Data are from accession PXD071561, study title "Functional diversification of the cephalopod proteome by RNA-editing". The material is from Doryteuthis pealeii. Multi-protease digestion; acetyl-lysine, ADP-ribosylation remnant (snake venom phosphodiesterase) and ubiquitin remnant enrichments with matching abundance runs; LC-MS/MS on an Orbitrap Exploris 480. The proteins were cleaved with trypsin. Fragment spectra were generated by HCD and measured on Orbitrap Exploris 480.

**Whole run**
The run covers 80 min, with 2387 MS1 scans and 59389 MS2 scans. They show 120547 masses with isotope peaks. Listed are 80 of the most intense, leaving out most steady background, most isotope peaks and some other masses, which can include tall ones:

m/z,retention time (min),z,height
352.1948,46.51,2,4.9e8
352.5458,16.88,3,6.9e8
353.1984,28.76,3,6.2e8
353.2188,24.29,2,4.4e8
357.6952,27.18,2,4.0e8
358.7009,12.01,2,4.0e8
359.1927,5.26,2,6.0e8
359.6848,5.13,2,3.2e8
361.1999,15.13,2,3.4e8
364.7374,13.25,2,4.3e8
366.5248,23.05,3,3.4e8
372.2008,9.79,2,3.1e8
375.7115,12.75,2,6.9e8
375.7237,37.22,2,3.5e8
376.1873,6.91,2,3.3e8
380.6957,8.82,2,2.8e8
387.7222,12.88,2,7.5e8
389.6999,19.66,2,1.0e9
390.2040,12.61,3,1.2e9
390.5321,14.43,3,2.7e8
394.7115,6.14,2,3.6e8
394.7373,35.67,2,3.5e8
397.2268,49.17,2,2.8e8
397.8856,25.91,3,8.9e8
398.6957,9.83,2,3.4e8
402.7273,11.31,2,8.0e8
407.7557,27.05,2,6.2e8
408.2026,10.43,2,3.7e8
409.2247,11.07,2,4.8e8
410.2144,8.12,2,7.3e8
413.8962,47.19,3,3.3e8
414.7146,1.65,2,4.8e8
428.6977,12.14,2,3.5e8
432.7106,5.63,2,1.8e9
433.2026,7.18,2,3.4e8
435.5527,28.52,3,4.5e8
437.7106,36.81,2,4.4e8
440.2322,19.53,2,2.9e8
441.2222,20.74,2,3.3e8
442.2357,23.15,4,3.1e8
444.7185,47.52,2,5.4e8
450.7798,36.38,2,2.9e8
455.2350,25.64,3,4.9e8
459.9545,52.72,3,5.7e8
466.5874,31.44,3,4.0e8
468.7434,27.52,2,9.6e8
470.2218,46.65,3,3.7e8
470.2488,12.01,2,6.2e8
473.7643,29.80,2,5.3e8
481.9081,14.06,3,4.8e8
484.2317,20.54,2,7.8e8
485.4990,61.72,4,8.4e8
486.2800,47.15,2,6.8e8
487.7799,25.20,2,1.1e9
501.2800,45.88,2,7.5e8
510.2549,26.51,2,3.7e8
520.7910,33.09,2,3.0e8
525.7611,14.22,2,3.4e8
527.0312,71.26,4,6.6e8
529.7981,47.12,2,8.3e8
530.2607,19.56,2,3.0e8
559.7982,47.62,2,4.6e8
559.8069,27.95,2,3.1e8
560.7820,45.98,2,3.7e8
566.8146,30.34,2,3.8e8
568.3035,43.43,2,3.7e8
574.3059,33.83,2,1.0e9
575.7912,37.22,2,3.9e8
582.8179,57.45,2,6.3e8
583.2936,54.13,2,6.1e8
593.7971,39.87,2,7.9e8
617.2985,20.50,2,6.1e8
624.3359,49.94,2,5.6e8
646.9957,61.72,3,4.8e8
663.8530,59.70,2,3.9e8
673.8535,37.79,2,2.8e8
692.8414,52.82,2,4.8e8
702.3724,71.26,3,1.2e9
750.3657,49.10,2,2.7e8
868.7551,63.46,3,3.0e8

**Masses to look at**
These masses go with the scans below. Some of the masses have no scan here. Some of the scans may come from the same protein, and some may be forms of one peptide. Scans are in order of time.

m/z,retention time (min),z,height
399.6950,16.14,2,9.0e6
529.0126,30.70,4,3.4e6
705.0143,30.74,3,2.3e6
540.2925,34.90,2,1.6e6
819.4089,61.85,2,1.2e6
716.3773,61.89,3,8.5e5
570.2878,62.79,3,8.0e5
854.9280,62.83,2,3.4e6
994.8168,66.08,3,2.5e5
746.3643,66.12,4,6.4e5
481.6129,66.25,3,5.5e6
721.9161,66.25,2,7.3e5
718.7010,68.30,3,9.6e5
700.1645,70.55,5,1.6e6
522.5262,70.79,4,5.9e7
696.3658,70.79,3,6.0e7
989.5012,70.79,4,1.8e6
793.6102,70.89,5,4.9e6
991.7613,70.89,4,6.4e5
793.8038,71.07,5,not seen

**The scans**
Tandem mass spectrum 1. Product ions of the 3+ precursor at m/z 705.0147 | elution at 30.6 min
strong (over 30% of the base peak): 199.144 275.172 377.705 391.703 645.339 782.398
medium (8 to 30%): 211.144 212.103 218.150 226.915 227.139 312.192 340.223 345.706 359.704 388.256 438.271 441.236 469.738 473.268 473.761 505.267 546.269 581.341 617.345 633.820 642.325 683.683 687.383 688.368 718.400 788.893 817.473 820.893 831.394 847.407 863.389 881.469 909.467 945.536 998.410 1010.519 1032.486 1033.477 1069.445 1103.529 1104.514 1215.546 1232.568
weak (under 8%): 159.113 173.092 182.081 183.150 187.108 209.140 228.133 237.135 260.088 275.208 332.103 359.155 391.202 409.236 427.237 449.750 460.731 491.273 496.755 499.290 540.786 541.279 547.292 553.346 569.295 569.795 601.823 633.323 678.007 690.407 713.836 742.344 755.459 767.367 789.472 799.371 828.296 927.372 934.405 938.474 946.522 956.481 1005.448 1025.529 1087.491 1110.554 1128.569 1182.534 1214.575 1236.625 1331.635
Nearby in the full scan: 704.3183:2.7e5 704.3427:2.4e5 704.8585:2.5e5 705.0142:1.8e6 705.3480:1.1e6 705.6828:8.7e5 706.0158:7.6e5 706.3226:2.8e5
Putative IDs: {"M(ox)REIVHVQAGQ(deam)C(cam)GNQIGAK": "98%"}
Protein: Tubulin beta chain (A4D0I1, Doryteuthis pealeii)
Peak assignments:
- b6++, 391.703
- b5+, 645.339
- y3+, 275.172
- b6+, 782.398
- y11+, 1104.514
- b6-CH4SO+, 718.400
- b5-CH4SO+, 581.341
- y10+, 1033.477
- y4+, 388.256
- b8++, 505.267
- b7++, 441.236
- y12+, 1232.568
- y12-NH3+, 1215.546
- b15++, 863.389
- y8+, 847.407
- b7+, 881.469
- b11++, 633.820
- a5+, 617.345
- y2+, 218.150
- b7-CH4SO+, 817.473
- b4+, 546.269
- precursor-CH4SO+++, 683.683
- y7+, 687.383
- b14++, 799.371
- b9++, 540.786
- int VH, 237.135
- int VH-CO, 209.140
- int VQ, 228.133
- y13+, 1331.635
- int C(cam)GN, 332.103
- b12++, 713.836
- b8-NH3++, 496.755
- b10++ isotope, 569.795
- b10++, 569.295
- y5-NH3+, 499.290
- y11-NH3+, 1087.491
- b13++, 742.344

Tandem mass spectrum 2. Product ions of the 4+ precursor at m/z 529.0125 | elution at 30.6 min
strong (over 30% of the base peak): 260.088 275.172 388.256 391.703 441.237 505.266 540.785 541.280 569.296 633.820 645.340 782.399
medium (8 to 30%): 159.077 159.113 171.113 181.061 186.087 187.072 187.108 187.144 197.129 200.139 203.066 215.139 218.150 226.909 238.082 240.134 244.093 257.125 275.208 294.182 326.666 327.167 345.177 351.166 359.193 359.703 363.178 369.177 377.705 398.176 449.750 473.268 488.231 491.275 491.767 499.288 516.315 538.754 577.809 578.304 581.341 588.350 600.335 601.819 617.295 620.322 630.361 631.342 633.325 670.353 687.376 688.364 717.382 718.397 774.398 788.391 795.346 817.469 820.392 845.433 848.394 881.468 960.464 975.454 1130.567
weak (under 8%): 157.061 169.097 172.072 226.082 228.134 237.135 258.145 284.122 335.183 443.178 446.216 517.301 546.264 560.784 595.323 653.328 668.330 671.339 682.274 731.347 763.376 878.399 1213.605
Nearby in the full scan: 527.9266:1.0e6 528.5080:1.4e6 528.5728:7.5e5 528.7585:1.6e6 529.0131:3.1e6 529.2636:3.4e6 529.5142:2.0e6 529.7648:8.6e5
Same neutral mass as scan 1, in a different charge state and at about the same time. A modification may sit on another residue here, which would move the fragments between the two sites. Recurring here: that scan's b7+, b7++, b8++, b9++, b10++, y2+, y3+ and y4+.
Putative IDs: {"M(ox)REIVHVQAGQC(cam)GNQ(deam)IGAK": "55%", "M(ox)REIVHVQAGQC(cam)GN(deam)QIGAK": "45%"}
The doubt is over which residue is modified.
Protein: Tubulin beta chain (A4D0I1, Doryteuthis pealeii)
Peak assignments for the first candidate:
- b6++, 391.703
- y3+, 275.172
- b8++, 505.266
- b5+, 645.340
- b10++, 569.296
- b9++, 540.785
- y4+, 388.256
- b7++, 441.237
- b6+, 782.399
- y7+, 688.364
- b7+, 881.468
- b18-NH3++, 975.454
- y2+, 218.150
- b11++, 633.325
- b6-CH4SO+, 718.397
- y2-H2O+, 200.139
- y6+, 631.342
- b5-CH4SO+, 581.341
- y8+, 848.394
- b7-CH4SO+, 817.469
- int QAG, 257.125
- y7-NH3+, 671.339
- b10-NH3++, 560.784
- y5+, 517.301
- y3-NH3+, 258.145

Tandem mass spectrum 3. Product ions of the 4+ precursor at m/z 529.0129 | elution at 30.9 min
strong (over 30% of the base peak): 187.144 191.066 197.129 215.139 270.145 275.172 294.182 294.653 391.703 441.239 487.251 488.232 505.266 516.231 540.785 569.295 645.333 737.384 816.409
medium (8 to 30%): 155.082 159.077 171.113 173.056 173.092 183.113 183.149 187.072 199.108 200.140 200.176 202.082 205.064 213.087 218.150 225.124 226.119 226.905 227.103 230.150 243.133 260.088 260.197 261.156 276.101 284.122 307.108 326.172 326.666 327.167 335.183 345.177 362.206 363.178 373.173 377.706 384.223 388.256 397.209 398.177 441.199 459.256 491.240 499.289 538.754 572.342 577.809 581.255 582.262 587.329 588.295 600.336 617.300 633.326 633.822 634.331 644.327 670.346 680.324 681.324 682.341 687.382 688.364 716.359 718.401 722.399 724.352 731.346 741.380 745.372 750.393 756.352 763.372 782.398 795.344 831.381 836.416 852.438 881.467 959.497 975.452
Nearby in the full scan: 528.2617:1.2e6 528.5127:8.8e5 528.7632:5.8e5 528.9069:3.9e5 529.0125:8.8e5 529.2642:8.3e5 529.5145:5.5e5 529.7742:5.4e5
Putative IDs: {"M(ox)REIVHVQAGQC(cam)GN(deam)QIGAK": "45%", "M(ox)REIVHVQAGQC(cam)GNQ(deam)IGAK": "45%", "M(ox)REIVHVQAGQ(deam)C(cam)GNQIGAK": "10%"}
The doubt is over which residue is modified.
Protein: Tubulin beta chain (A4D0I1, Doryteuthis pealeii)
Peak assignments for the first candidate:
- b8++, 505.266
- b6++, 391.703
- y3+, 275.172
- b10++, 569.295
- b5+, 645.333
- b7++, 441.239
- b9++, 540.785
- b18-NH3++, 975.452
- y7+, 688.364
- y4+, 388.256
- b6+, 782.398
- b11++ isotope, 633.822
- y5-NH3+, 499.289
- y2+, 218.150
- b7+, 881.467
- b11++, 633.326
- b6-CH4SO+, 718.401
- y2-H2O+, 200.140

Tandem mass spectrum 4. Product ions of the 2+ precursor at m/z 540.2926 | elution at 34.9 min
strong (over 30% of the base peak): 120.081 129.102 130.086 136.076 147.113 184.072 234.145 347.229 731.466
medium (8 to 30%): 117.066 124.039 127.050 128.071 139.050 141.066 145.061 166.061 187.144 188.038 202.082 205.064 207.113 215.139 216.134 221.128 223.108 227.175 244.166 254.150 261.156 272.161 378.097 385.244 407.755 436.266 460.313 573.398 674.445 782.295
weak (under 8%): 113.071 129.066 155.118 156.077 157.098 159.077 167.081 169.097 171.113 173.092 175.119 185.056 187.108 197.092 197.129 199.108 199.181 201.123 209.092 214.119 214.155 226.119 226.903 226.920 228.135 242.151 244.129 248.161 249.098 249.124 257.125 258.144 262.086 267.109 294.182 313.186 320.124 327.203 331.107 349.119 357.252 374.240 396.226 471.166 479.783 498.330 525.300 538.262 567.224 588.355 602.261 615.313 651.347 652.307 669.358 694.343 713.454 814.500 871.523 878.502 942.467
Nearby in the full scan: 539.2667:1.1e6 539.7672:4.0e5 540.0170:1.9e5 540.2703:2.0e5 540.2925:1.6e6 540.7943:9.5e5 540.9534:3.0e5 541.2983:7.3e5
Putative IDs: {"GSGM(ox)GTLLISK": "50%", "GSGM(ox)GTLLLSK": "50%"}
I/L variants: identical fragment masses.
Protein: Tubulin beta chain (A4D0I1, Doryteuthis pealeii)
Peak assignments for the first candidate:
- y2+, 234.145
- y1-H2O+, 129.102
- y1+, 147.113
- y7+, 731.466
- y1-NH3+, 130.086
- y3+, 347.229
- b3-H2O+, 184.072
- y4+, 460.313
- int GTLL, 385.244
- y2-H2O+, 216.134
- y5+, 573.398
- int GTL-H2O, 254.150
- int GTL, 272.161
- a2+, 117.066
- b2+, 145.061
- y6+, 674.445
- b2-H2O+, 127.050
- b3+, 202.082
- y9-CH4SO+, 871.523
- b8-CH4SO+, 669.358
- y7-H2O+, 713.454
- b4+, 349.119
- y8-CH4SO+, 814.500
- y8+, 878.502
- b7-H2O+, 602.261
- b4-H2O+, 331.107
- int GM(ox)G, 262.086

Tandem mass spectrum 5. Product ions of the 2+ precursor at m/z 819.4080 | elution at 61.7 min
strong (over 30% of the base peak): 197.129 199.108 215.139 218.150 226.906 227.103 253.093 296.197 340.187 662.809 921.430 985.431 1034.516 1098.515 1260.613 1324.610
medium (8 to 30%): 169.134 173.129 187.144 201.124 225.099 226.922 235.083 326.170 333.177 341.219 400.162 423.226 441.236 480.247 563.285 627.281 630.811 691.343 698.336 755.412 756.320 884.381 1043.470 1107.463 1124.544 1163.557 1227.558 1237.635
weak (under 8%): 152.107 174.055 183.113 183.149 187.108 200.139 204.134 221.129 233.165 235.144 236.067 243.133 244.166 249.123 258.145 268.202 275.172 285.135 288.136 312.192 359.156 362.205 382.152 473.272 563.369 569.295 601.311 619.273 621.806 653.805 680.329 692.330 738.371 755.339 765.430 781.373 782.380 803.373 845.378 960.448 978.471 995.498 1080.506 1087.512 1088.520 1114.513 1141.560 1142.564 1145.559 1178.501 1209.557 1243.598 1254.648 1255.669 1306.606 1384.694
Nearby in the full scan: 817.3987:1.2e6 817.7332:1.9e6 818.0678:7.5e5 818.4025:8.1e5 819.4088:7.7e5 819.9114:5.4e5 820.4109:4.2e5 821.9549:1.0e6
Putative IDs: {"LTVPELTQEM(ox)FDAK": "99%"}
Protein: Tubulin beta chain (A4D0I1, Doryteuthis pealeii)
Peak assignments:
- b2-H2O+, 197.129
- y11-CH4SO+, 1260.613
- y11+, 1324.610
- b2+, 215.139
- y11++, 662.809
- y8+, 985.431
- y9+, 1098.515
- y8-CH4SO+, 921.430
- y2+, 218.150
- b3-H2O+, 296.197
- int PEL, 340.187
- y9-CH4SO+, 1034.516
- a2+, 187.144
- y11-CH4SO++, 630.811
- y10+, 1227.558
- y7+, 884.381
- y4+, 480.247
- y5-CH4SO+, 563.285
- y5+, 627.281
- y10-CH4SO+, 1163.557
- int PELTQE, 698.336
- int PELT, 441.236
- y3+, 333.177
- y2-NH3+, 201.124
- y6+, 756.320
- int VPE, 326.170
- y6-CH4SO+, 692.330
- y10-H2O+, 1209.557
- y11-H2O+, 1306.606
- y11-H2O++, 653.805
- y2-H2O+, 200.139
- int PELTQ, 569.295
- y9-H2O+, 1080.506
- int TQE, 359.156

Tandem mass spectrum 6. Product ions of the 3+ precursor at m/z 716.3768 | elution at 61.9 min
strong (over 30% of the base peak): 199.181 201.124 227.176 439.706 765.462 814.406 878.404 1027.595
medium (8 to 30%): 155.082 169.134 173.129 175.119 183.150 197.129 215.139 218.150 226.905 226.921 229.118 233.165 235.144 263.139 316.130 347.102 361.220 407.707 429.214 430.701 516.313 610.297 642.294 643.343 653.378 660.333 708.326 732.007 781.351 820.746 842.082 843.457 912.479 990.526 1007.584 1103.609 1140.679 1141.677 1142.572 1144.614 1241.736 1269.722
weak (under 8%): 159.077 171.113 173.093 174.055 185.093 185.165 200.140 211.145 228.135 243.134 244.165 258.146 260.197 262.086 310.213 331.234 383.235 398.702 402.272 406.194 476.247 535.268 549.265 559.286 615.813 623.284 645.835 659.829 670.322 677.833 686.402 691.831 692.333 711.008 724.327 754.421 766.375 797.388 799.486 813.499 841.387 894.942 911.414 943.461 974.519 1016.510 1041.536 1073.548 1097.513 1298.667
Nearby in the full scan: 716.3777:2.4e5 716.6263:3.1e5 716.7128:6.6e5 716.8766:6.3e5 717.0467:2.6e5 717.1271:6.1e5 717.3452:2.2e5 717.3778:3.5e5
Putative IDs: {"YVPRAILVDLEPGTM(ox)DSVR": "99%"}
Protein: Tubulin beta chain (A4D0I1, Doryteuthis pealeii)
Peak assignments:
- b9+, 1027.595
- y8-CH4SO+, 814.406
- y8+, 878.404
- y8++, 439.706
- a2+, 235.144
- b11+, 1269.722
- y7+, 781.351
- y1+, 175.119
- y8-H2O++, 430.701
- y3+, 361.220
- y8-CH4SO++, 407.707
- b2+, 263.139
- b10+ isotope, 1141.677
- b10+, 1140.679
- y6-CH4SO+, 660.333
- y4+, 476.247
- b7+, 813.499
- y5+, 623.284
- y6+, 724.327
- y5-CH4SO+, 559.286

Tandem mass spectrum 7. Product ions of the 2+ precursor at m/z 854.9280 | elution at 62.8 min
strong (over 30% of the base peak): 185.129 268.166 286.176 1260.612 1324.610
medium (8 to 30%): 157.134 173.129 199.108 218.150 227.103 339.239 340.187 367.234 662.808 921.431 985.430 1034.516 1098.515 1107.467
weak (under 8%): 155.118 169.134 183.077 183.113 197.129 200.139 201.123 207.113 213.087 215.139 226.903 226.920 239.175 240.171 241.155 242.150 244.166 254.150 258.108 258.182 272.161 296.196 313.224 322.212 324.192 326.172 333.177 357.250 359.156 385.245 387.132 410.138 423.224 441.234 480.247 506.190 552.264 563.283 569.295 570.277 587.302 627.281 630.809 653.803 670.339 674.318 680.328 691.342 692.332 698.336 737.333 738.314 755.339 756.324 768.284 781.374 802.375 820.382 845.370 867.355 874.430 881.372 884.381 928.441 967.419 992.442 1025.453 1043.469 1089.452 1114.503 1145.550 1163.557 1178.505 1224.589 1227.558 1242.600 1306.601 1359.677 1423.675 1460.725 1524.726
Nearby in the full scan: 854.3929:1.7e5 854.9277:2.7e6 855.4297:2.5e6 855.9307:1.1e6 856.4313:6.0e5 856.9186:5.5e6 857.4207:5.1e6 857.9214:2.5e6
Against scan 5, the neutral mass is about 71.04 Da heavier. Recurring here: that scan's y5+, y6+, y7+, y8+, y9+, y10+, y11+ and y11++. Moved by the same mass: that scan's b2+ to 286.176 (b3+ here).
Putative IDs: {"ALTVPELTQEM(ox)FDAK": "99%"}
Protein: Tubulin beta chain (A4D0I1, Doryteuthis pealeii)
Peak assignments:
- b3-H2O+, 268.166
- y11-CH4SO+, 1260.612
- b3+, 286.176
- y11+, 1324.610
- b2+, 185.129
- a2+, 157.134
- int PE, 227.103
- b4-H2O+, 367.234
- y8+, 985.430
- y9+, 1098.515
- int PEL, 340.187
- int PE-CO, 199.108
- y11++, 662.808
- y8-CH4SO+, 921.431
- y2+, 218.150
- y9-CH4SO+, 1034.516
- y5+, 627.281
- y10+, 1227.558
- y7+, 884.381
- int PELTQE, 698.336
- int VP, 197.129
- y5-CH4SO+, 563.283
- y10-CH4SO+, 1163.557
- y11-CH4SO++, 630.809
- y2-NH3+, 201.123
- y4+, 480.247
- y7-CH4SO+, 820.382
- y11-H2O+, 1306.601
- int PELT, 441.234
- y6+, 756.324
- int LT, 215.139
- a4+, 357.250
- y3+, 333.177
- y11-H2O++, 653.803
- int VPE, 326.172
- b4+, 385.245
- int PELTQ, 569.295
- y13-CH4SO+, 1460.725
- y12+, 1423.675
- int TQE, 359.156
- int VP-CO, 169.134
- a3+, 258.182
- y2-H2O+, 200.139
- int TQEM(ox), 506.190
- y6-H2O+, 738.314
- y12-CH4SO+, 1359.677
- int M(ox)FD, 410.138
- y7-NH3+, 867.355
- y13+, 1524.726
- int QE, 258.108
- y8-H2O+, 967.419

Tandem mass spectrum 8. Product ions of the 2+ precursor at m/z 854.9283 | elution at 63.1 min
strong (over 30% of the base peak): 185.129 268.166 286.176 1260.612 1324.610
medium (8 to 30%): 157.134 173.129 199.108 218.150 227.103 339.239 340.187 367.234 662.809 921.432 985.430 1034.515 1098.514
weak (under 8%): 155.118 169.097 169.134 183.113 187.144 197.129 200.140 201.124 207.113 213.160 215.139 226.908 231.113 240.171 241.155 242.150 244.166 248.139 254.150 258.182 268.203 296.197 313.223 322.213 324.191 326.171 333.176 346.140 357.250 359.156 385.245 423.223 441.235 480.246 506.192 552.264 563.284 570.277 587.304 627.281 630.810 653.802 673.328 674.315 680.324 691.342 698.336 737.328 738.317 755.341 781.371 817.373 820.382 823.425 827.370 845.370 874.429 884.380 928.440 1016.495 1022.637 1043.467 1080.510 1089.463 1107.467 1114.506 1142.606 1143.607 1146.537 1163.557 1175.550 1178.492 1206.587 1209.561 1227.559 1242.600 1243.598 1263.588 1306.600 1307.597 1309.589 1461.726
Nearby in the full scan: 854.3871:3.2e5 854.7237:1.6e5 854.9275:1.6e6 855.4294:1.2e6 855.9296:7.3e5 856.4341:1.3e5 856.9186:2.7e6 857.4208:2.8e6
The same precursor as scan 7 and at about the same time. Recurring here: that scan's y4+, y5+, y7+, y8+, y9+, y10+, y11+ and y11++.
Putative IDs: {"ALTVPELTQEM(ox)FDAK": "90%", "ALTVPELTEQM(ox)FDAK": "10%"}
These differ by one swap of neighbours.
Protein: Tubulin beta chain (A4D0I1, Doryteuthis pealeii)
Peak assignments for the first candidate:
- b3-H2O+, 268.166
- b3+, 286.176
- y11-CH4SO+, 1260.612
- b2+, 185.129
- y11+, 1324.610
- a2+, 157.134
- int PE, 227.103
- b4-H2O+, 367.234
- int PE-CO, 199.108
- y8+, 985.430
- int PEL, 340.187
- y11++, 662.809
- y9+, 1098.514
- y2+, 218.150
- y8-CH4SO+, 921.432
- y9-CH4SO+, 1034.515
- y7+, 884.380
- y5+, 627.281
- int PELTQE, 698.336
- y5-CH4SO+, 563.284
- y10+, 1227.559
- int VP, 197.129
- y7-CH4SO+, 820.382
- y11-CH4SO++, 630.810
- int LT, 215.139
- y4+, 480.246
- y2-NH3+, 201.124
- a4+, 357.250
- y10-CH4SO+, 1163.557
- int PELT, 441.235
- y11-H2O+ isotope, 1307.597
- y11-H2O+, 1306.600
- y11-H2O++, 653.802
- y3+, 333.176
- b4+, 385.245
- int TQE, 359.156
- y6-H2O+, 738.317
- int VPE, 326.171
- y9-H2O+, 1080.510
- int LT-CO, 187.144
- int TQEM(ox), 506.192
- a3+, 258.182
- int VP-CO, 169.134
- y2-H2O+, 200.140

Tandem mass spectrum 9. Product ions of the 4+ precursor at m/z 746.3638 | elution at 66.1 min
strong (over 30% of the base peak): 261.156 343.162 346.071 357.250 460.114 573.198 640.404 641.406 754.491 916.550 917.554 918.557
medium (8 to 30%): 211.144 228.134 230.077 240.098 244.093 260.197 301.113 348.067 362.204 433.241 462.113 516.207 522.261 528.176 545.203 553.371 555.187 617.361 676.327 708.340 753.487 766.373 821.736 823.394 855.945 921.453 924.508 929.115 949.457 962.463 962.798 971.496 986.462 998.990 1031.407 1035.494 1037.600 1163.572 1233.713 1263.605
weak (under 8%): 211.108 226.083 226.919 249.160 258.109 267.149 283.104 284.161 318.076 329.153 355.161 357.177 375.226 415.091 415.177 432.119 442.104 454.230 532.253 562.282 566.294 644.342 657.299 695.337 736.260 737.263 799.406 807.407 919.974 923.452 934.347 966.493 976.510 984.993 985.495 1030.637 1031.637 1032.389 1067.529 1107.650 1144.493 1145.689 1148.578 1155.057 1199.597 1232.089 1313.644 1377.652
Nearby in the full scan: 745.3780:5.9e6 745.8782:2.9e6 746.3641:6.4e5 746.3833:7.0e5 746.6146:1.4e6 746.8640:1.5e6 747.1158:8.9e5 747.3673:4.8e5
Putative IDs: {"PTGTYHGDSDLQLERINVYFNEATGGK": "99%"}
Protein: Tubulin beta chain (A4D0I1, Doryteuthis pealeii)
Peak assignments:
- y3+, 261.156
- y4+, 362.204
- b17++, 949.457
- y8+, 823.394
- a3+, 228.134
- y26+++ isotope, 962.798
- y7+, 676.327
- b10++, 516.207
- y5+, 433.241
- y21++, 1163.572
- y15++, 855.945
- b10+, 1031.407
- b18++, 998.990
- y9+, 986.462
- y22+++, 821.736
- y26+++, 962.463
- y6+, 562.282
- y17++, 976.510
- b8++, 415.177
- b6++, 329.153
- y21-NH3++, 1155.057
- b4+, 357.177
- y16++, 919.974
- b11+, 1144.493
- y22++, 1232.089
- b6+, 657.299
- y14++, 799.406

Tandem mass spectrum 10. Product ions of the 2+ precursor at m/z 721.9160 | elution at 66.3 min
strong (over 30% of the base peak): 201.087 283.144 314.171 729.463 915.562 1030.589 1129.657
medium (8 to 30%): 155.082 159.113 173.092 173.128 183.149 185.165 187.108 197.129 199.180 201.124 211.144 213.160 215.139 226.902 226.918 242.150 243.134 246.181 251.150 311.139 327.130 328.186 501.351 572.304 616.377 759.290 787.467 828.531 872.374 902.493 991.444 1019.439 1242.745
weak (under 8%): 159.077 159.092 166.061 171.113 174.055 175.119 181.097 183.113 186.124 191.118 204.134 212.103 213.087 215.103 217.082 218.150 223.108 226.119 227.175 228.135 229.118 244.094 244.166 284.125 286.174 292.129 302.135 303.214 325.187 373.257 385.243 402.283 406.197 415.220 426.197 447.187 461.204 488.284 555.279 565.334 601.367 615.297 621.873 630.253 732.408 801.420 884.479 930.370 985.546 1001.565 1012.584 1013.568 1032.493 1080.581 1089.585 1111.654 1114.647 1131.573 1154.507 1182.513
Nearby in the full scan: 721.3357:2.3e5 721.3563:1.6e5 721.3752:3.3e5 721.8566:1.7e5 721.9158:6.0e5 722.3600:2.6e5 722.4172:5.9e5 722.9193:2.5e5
Putative IDs: {"AELVDSVLDVVRK": "99%"}
Protein: Tubulin beta chain (A4D0I1, Doryteuthis pealeii)
Peak assignments:
- b2+, 201.087
- y9+, 1030.589
- b3+, 314.171
- y8+, 915.562
- y10+, 1129.657
- y6+, 729.463
- a2+, 173.092
- int SV-CO, 159.113
- y4+, 501.351
- int LV-CO, 185.165
- y5+, 616.377
- y11+, 1242.745
- y7+, 828.531
- int EL, 243.134
- int LVD, 328.186
- int LD-CO, 201.124
- int LV, 213.160
- int EL-CO, 215.139
- int SV, 187.108
- y9-NH3+, 1013.568
- y9-H2O+, 1012.584
- int LD, 229.118
- int VDS-H2O, 284.125
- y2+, 303.214
- y11++, 621.873
- y10++, 565.334
- a3+, 286.174
- int VD, 215.103
- int VDS, 302.135
- y3+, 402.283
- int LVDS, 415.220
- b6+, 615.297
- y10-H2O+, 1111.654

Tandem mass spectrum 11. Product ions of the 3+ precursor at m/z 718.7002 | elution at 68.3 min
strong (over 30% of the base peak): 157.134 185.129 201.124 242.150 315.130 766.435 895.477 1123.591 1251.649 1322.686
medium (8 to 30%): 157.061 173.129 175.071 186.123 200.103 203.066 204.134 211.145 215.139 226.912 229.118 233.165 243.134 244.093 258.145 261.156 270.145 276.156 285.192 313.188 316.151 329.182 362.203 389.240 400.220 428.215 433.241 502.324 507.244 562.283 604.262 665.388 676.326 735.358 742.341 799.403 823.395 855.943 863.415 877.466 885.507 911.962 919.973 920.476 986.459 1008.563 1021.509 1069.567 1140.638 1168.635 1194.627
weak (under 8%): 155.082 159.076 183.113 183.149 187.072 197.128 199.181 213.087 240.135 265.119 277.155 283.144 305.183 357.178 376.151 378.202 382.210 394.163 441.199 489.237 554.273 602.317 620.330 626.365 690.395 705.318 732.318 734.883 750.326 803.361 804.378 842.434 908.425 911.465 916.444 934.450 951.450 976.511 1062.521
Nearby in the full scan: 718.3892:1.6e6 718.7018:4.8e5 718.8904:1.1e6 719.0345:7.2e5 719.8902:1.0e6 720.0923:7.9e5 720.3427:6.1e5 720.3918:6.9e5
Compared with scan 9, the neutral mass is about 828.35 Da lighter. Shared peaks include that scan's y6+, y7+, y8+, y9+, y14++, y15++, y16++ and y17++. Moved by the same mass: scan 9's b10+ to 203.066 (b2+ here), b11+ to 316.151 (b3+ here).
Putative IDs: {"SDLQLERINVYFNEATGGK": "99%"}
Protein: Tubulin beta chain (A4D0I1, Doryteuthis pealeii)
Peak assignments:
- y3+, 261.156
- y8+, 823.395
- y4+, 362.203
- b2+, 203.066
- y15++, 855.943
- y7+, 676.326
- y9+, 986.459
- y2+, 204.134
- y5+, 433.241
- a2+, 175.071
- y16++ isotope, 920.476
- b9+, 1069.567
- y14++, 799.403
- b3+, 316.151
- a10+, 1140.638
- y6+, 562.283
- y16-NH3++ isotope, 911.962
- y16++, 919.973
- b10+, 1168.635
- y2-H2O+, 186.123
- y17++, 976.511
- b7+, 842.434
- y16-NH3++, 911.465
- y13++, 734.883

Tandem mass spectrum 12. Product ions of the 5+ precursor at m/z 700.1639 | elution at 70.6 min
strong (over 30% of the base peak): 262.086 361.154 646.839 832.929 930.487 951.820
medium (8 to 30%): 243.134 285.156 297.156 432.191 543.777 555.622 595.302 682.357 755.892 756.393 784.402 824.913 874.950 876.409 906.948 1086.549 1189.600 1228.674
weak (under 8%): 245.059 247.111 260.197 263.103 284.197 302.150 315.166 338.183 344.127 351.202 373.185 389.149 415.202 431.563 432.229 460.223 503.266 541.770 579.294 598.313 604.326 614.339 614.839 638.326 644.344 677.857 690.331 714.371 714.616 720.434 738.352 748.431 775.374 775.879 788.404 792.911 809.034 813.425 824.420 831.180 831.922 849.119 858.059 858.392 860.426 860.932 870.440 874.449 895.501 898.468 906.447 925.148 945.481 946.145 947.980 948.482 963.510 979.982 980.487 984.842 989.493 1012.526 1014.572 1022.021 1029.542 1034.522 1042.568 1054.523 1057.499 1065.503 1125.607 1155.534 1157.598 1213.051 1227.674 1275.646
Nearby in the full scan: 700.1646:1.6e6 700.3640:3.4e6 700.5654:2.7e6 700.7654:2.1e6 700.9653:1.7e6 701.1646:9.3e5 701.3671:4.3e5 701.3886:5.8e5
Putative IDs: {"LAVNM(ox)VPFPRLHFFM(ox)PGFAPLTSRGSQQYR": "99%"}
Protein: Tubulin beta chain (A4D0I1, Doryteuthis pealeii)
Peak assignments:
- y15++, 832.929
- y24+++, 951.820
- y11++, 646.839
- int VNM(ox), 361.154
- y13++ isotope, 756.393
- y12++, 682.357
- y14++, 784.402
- y13++, 755.892
- int AVNM(ox), 432.191
- int AVN, 285.156
- y16++ isotope, 906.948
- precursor++++, 874.950
- y15+++, 555.622
- y11-NH3+, 1275.646
- int PGF, 302.150
- y17-CH4SO++ isotope, 948.482
- y15-NH3++, 824.420
- y16-CH4SO++, 874.449
- y16++, 906.447
- y25+++, 984.842
- y17++ isotope, 980.487
- y17-CH4SO++, 947.980
- y11+++, 431.563
- y9++, 541.770
- y6+, 738.352
- int VNM(ox)V, 460.223
- y9-NH3+, 1065.503
- y22+++, 870.440
- y11-NH3++, 638.326
- y10++, 598.313
- b3+, 284.197
- b6+, 644.344
- int PGFA, 373.185
- y2+, 338.183
- y17++, 979.982

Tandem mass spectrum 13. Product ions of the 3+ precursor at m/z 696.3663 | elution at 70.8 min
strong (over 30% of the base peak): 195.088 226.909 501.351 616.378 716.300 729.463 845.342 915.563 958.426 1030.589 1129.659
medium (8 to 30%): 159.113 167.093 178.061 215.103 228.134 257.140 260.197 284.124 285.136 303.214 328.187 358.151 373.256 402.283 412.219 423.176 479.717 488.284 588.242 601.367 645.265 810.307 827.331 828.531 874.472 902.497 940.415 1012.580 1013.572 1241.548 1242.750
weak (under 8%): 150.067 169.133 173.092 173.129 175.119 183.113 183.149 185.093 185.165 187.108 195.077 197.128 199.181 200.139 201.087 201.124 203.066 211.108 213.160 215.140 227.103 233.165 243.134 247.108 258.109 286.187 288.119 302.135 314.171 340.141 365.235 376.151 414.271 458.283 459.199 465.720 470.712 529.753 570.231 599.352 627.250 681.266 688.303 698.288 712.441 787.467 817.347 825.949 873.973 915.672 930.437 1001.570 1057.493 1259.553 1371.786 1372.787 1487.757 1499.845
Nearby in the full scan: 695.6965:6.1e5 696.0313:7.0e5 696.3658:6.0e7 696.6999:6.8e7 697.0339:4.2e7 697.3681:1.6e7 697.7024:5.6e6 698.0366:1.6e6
Relative to scan 10, this peptide measures about 644.26 Da heavier. Recurring here: that scan's y4+, y5+, y6+, y7+, y8+, y9+, y10+ and y11+. Shifted by that mass: scan 10's b2+ to 845.342 (b8+ here), b3+ to 958.426 (b9+ here), b6+ to 1259.553 (b12+ here).
Putative IDs: {"GHYTEGAELVDSVLDVVRK": "99%"}
Protein: Tubulin beta chain (A4D0I1, Doryteuthis pealeii)
Peak assignments:
- y9+, 1030.589
- b8+, 845.342
- y6+, 729.463
- b2+, 195.088
- b9+, 958.426
- y8+, 915.563
- y5+, 616.378
- y10+, 1129.659
- y4+, 501.351
- b7+, 716.300
- a2+, 167.093
- b3+, 358.151
- y7+, 828.531
- b8-H2O+, 827.331
- int VDS-H2O, 284.124
- int SV-CO, 159.113
- b5+, 588.242
- int LVD, 328.187
- int VD, 215.103
- y11+, 1242.750
- b9-H2O+, 940.415
- b8++, 423.176
- b9++, 479.717
- y9-NH3+, 1013.572
- y3+, 402.283
- b6+, 645.265
- y2+, 303.214
- b12-H2O+, 1241.548
- y9-H2O+, 1012.580
- int EGA, 258.109
- a8+, 817.347
- a9+, 930.437
- b7-H2O+, 698.288
- int LV, 213.160
- int LV-CO, 185.165
- int VDS, 302.135
- int SV, 187.108
- b10+, 1057.493
- int DS, 203.066
- int AEL, 314.171
- b4+, 459.199
- int AE, 201.087
- y12+ isotope, 1372.787
- a7+, 688.303
- int EL-CO, 215.140
- b5-H2O+, 570.231
- int EL, 243.134
- y2-NH3+, 286.187
- y6++, 365.235
- y8++, 458.283
- y5-NH3+, 599.352
- int TEG, 288.119
- b12+, 1259.553
- y12+, 1371.786
- b9-H2O++, 470.712
- b6-H2O+, 627.250
- y6-NH3+, 712.441
- int AE-CO, 173.092
- y14+, 1499.845
- b3-H2O+, 340.141

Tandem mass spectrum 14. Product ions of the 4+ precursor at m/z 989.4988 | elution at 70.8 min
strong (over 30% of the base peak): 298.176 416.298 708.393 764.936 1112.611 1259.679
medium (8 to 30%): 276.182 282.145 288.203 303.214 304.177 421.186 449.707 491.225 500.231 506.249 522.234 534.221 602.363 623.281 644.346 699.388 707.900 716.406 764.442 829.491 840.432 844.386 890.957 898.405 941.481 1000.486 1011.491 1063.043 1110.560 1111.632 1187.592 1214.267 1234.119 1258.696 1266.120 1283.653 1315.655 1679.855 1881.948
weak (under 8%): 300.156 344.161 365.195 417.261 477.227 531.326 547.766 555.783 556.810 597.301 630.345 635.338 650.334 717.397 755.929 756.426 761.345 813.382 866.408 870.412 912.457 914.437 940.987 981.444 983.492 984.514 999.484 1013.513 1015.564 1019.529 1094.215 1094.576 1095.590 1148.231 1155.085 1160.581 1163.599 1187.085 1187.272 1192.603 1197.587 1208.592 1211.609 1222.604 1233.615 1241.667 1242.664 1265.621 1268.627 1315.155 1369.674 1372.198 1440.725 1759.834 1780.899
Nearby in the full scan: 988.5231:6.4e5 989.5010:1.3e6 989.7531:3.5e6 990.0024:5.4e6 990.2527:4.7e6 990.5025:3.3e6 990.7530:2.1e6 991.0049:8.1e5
Putative IDs: {"LTTPTYGDLNHLVSATM(ox)SGVTTC(triox)LRFPGQLNADLRK": "35%", "something else": "65%"}
Protein: Tubulin beta chain (A4D0I1, Doryteuthis pealeii), if the peptide is right
Peak assignments:
- y3+, 416.298
- b3-H2O+, 298.176
- y12++, 707.900
- y10+, 1111.632
- int C(triox)LR, 421.186
- y13++, 764.442
- y23++ isotope, 1266.120
- y5+, 602.363
- y24++ isotope, 1315.655
- y11+, 1258.696
- y7+, 829.491
- int TC(triox)LR, 522.234
- y6+, 716.406
- y2+, 303.214
- int TTP-H2O, 282.145
- int PTYGD, 534.221
- y4+, 531.326
- y23++, 1265.621
- y11-NH3+ isotope, 1242.664
- y13-NH3++ isotope, 756.426
- y11-NH3+, 1241.667
- int LRF, 417.261
- y24++, 1315.155
- y13-NH3++, 755.929
- y16++, 940.987
- int LNH, 365.195
- int TTP, 300.156

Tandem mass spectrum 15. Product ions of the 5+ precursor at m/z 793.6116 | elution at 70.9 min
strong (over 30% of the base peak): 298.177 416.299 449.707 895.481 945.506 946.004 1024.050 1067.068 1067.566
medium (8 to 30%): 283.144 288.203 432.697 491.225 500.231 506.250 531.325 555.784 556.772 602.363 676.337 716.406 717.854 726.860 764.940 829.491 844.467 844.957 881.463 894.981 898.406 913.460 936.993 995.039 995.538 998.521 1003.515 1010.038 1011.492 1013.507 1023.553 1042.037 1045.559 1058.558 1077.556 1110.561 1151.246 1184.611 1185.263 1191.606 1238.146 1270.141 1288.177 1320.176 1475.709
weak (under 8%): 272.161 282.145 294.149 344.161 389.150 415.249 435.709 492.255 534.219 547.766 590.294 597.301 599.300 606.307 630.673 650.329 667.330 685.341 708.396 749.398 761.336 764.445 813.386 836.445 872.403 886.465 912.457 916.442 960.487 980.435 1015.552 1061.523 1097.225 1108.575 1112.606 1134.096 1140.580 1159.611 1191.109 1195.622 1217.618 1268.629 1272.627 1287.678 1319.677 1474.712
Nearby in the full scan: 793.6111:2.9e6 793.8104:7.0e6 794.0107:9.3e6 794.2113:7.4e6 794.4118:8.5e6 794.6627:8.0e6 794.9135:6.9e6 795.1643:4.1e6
Putative IDs: {"LTTPTYGDLNHLVSATM(ox)SGVTTC(cam)LRFPGQLNADLRK": "99%"}
Protein: Tubulin beta chain (A4D0I1, Doryteuthis pealeii)
Peak assignments:
- y16++ isotope, 946.004
- y3+, 416.299
- y16++, 945.506
- b3-H2O+, 298.177
- y19++ isotope, 1067.566
- y15++ isotope, 895.481
- y18++ isotope, 1024.050
- y19++, 1067.068
- y15++, 894.981
- y6+, 716.406
- y29+++, 1077.556
- y17++ isotope, 995.538
- y18++, 1023.553
- y5+, 602.363
- y17++, 995.039
- y24++ isotope, 1320.176
- y16-NH3++, 936.993
- y23++, 1270.141
- y7+, 829.491
- y21++ isotope, 1191.606
- y4+, 531.325
- y24-CH4SO++ isotope, 1288.177
- y19-NH3++, 1058.558
- y23-CH4SO++, 1238.146
- y20++, 1140.580
- int PTYGD, 534.219
- y24++, 1319.677
- y13++, 764.445
- y15-NH3++, 886.465
- y21++, 1191.109
- b17++, 916.442
- y7++, 415.249
- y16+++, 630.673
- y24-CH4SO++, 1287.678
- y22-H2O++, 1217.618

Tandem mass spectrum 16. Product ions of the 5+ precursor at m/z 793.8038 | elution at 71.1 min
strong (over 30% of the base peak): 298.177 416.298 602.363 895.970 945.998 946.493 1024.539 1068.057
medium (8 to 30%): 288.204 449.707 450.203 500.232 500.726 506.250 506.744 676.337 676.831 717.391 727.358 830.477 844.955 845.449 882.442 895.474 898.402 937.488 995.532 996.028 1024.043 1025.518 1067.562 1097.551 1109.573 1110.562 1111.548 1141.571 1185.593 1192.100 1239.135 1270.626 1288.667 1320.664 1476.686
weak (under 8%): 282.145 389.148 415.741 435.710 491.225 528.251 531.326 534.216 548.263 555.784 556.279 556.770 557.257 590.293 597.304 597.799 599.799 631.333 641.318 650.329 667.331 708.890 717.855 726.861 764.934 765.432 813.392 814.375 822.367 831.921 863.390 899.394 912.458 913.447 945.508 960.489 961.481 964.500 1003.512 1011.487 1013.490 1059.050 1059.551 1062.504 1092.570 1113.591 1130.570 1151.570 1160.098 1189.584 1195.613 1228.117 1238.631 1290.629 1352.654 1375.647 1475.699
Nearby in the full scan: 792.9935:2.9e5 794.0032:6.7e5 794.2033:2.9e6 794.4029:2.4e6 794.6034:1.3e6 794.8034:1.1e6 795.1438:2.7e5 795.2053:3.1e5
Against scan 15, this peptide measures about 0.96 Da heavier. Shared peaks include that scan's y3+, y4+ and y5+. Shifted by that mass, divided by the ion's charge: that scan's y13++ to 764.934, y15++ to 895.474, y16++ to 945.998, y17++ to 995.532, y18++ to 1024.043.
Putative IDs: {"LTTPTYGDLNHLVSATM(ox)SGVTTC(cam)LRFPGQLN(deam)ADLRK": "85%", "something else": "15%"}
Protein: Tubulin beta chain (A4D0I1, Doryteuthis pealeii)
Peak assignments:
- y3+, 416.298
- y19++ isotope, 1068.057
- b3-H2O+, 298.177
- y16++, 945.998
- y15++ isotope, 895.970
- y5+, 602.363
- y6+, 717.391
- y15++, 895.474
- y19++, 1067.562
- y18++, 1024.043
- y23++, 1270.626
- y23-CH4SO++ isotope, 1239.135
- y7+, 830.477
- y17++, 995.532
- y16-NH3++, 937.488
- y14++, 844.955
- y13++ isotope, 765.432
- y4+, 531.326
- y19-NH3++ isotope, 1059.551
- y23-CH4SO++, 1238.631
- y19-NH3++, 1059.050
- y13++, 764.934
- y7++, 415.741

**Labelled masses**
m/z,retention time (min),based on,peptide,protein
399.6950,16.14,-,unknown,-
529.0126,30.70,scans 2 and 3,M(ox)REIVHVQAGQC(cam)GNQ(deam)IGAK (site uncertain),Tubulin beta chain (A4D0I1)
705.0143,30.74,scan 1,M(ox)REIVHVQAGQ(deam)C(cam)GNQIGAK,Tubulin beta chain (A4D0I1)
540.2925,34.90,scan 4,GSGM(ox)GTLLISK (I or L uncertain),Tubulin beta chain (A4D0I1)
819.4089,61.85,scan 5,LTVPELTQEM(ox)FDAK,Tubulin beta chain (A4D0I1)
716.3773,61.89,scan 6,YVPRAILVDLEPGTM(ox)DSVR,Tubulin beta chain (A4D0I1)
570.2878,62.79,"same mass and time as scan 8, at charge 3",ALTVPELTQEM(ox)FDAK,Tubulin beta chain (A4D0I1)
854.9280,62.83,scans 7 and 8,ALTVPELTQEM(ox)FDAK,Tubulin beta chain (A4D0I1)
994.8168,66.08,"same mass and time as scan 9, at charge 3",PTGTYHGDSDLQLERINVYFNEATGGK,Tubulin beta chain (A4D0I1)
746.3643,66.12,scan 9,PTGTYHGDSDLQLERINVYFNEATGGK,Tubulin beta chain (A4D0I1)
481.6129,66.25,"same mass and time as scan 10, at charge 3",AELVDSVLDVVRK,Tubulin beta chain (A4D0I1)
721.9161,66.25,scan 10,AELVDSVLDVVRK,Tubulin beta chain (A4D0I1)
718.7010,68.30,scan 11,SDLQLERINVYFNEATGGK,Tubulin beta chain (A4D0I1)
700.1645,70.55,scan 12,LAVNM(ox)VPFPRLHFFM(ox)PGFAPLTSRGSQQYR,Tubulin beta chain (A4D0I1)
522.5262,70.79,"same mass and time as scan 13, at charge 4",GHYTEGAELVDSVLDVVRK,Tubulin beta chain (A4D0I1)
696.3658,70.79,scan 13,GHYTEGAELVDSVLDVVRK,Tubulin beta chain (A4D0I1)
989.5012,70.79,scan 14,LTTPTYGDLNHLVSATM(ox)SGVTTC(triox)LRFPGQLNADLRK (only a guess),"Tubulin beta chain (A4D0I1), if the peptide is right"
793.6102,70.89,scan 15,LTTPTYGDLNHLVSATM(ox)SGVTTC(cam)LRFPGQLNADLRK,Tubulin beta chain (A4D0I1)
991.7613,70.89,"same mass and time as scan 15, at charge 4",LTTPTYGDLNHLVSATM(ox)SGVTTC(cam)LRFPGQLNADLRK,Tubulin beta chain (A4D0I1)
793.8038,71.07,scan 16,LTTPTYGDLNHLVSATM(ox)SGVTTC(cam)LRFPGQLN(deam)ADLRK,Tubulin beta chain (A4D0I1)

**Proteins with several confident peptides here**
- Scans 1, 2, 3, 4, 5, 6, 7, 8, 9, 10, 11, 12, 13, 15 and 16: 11 peptides of Tubulin beta chain (A4D0I1, Doryteuthis pealeii). These scans cover residues 1-19, 32-77, 104-122, 144-154 and 217-297 of its 444 residues. Scan 14 may belong here too.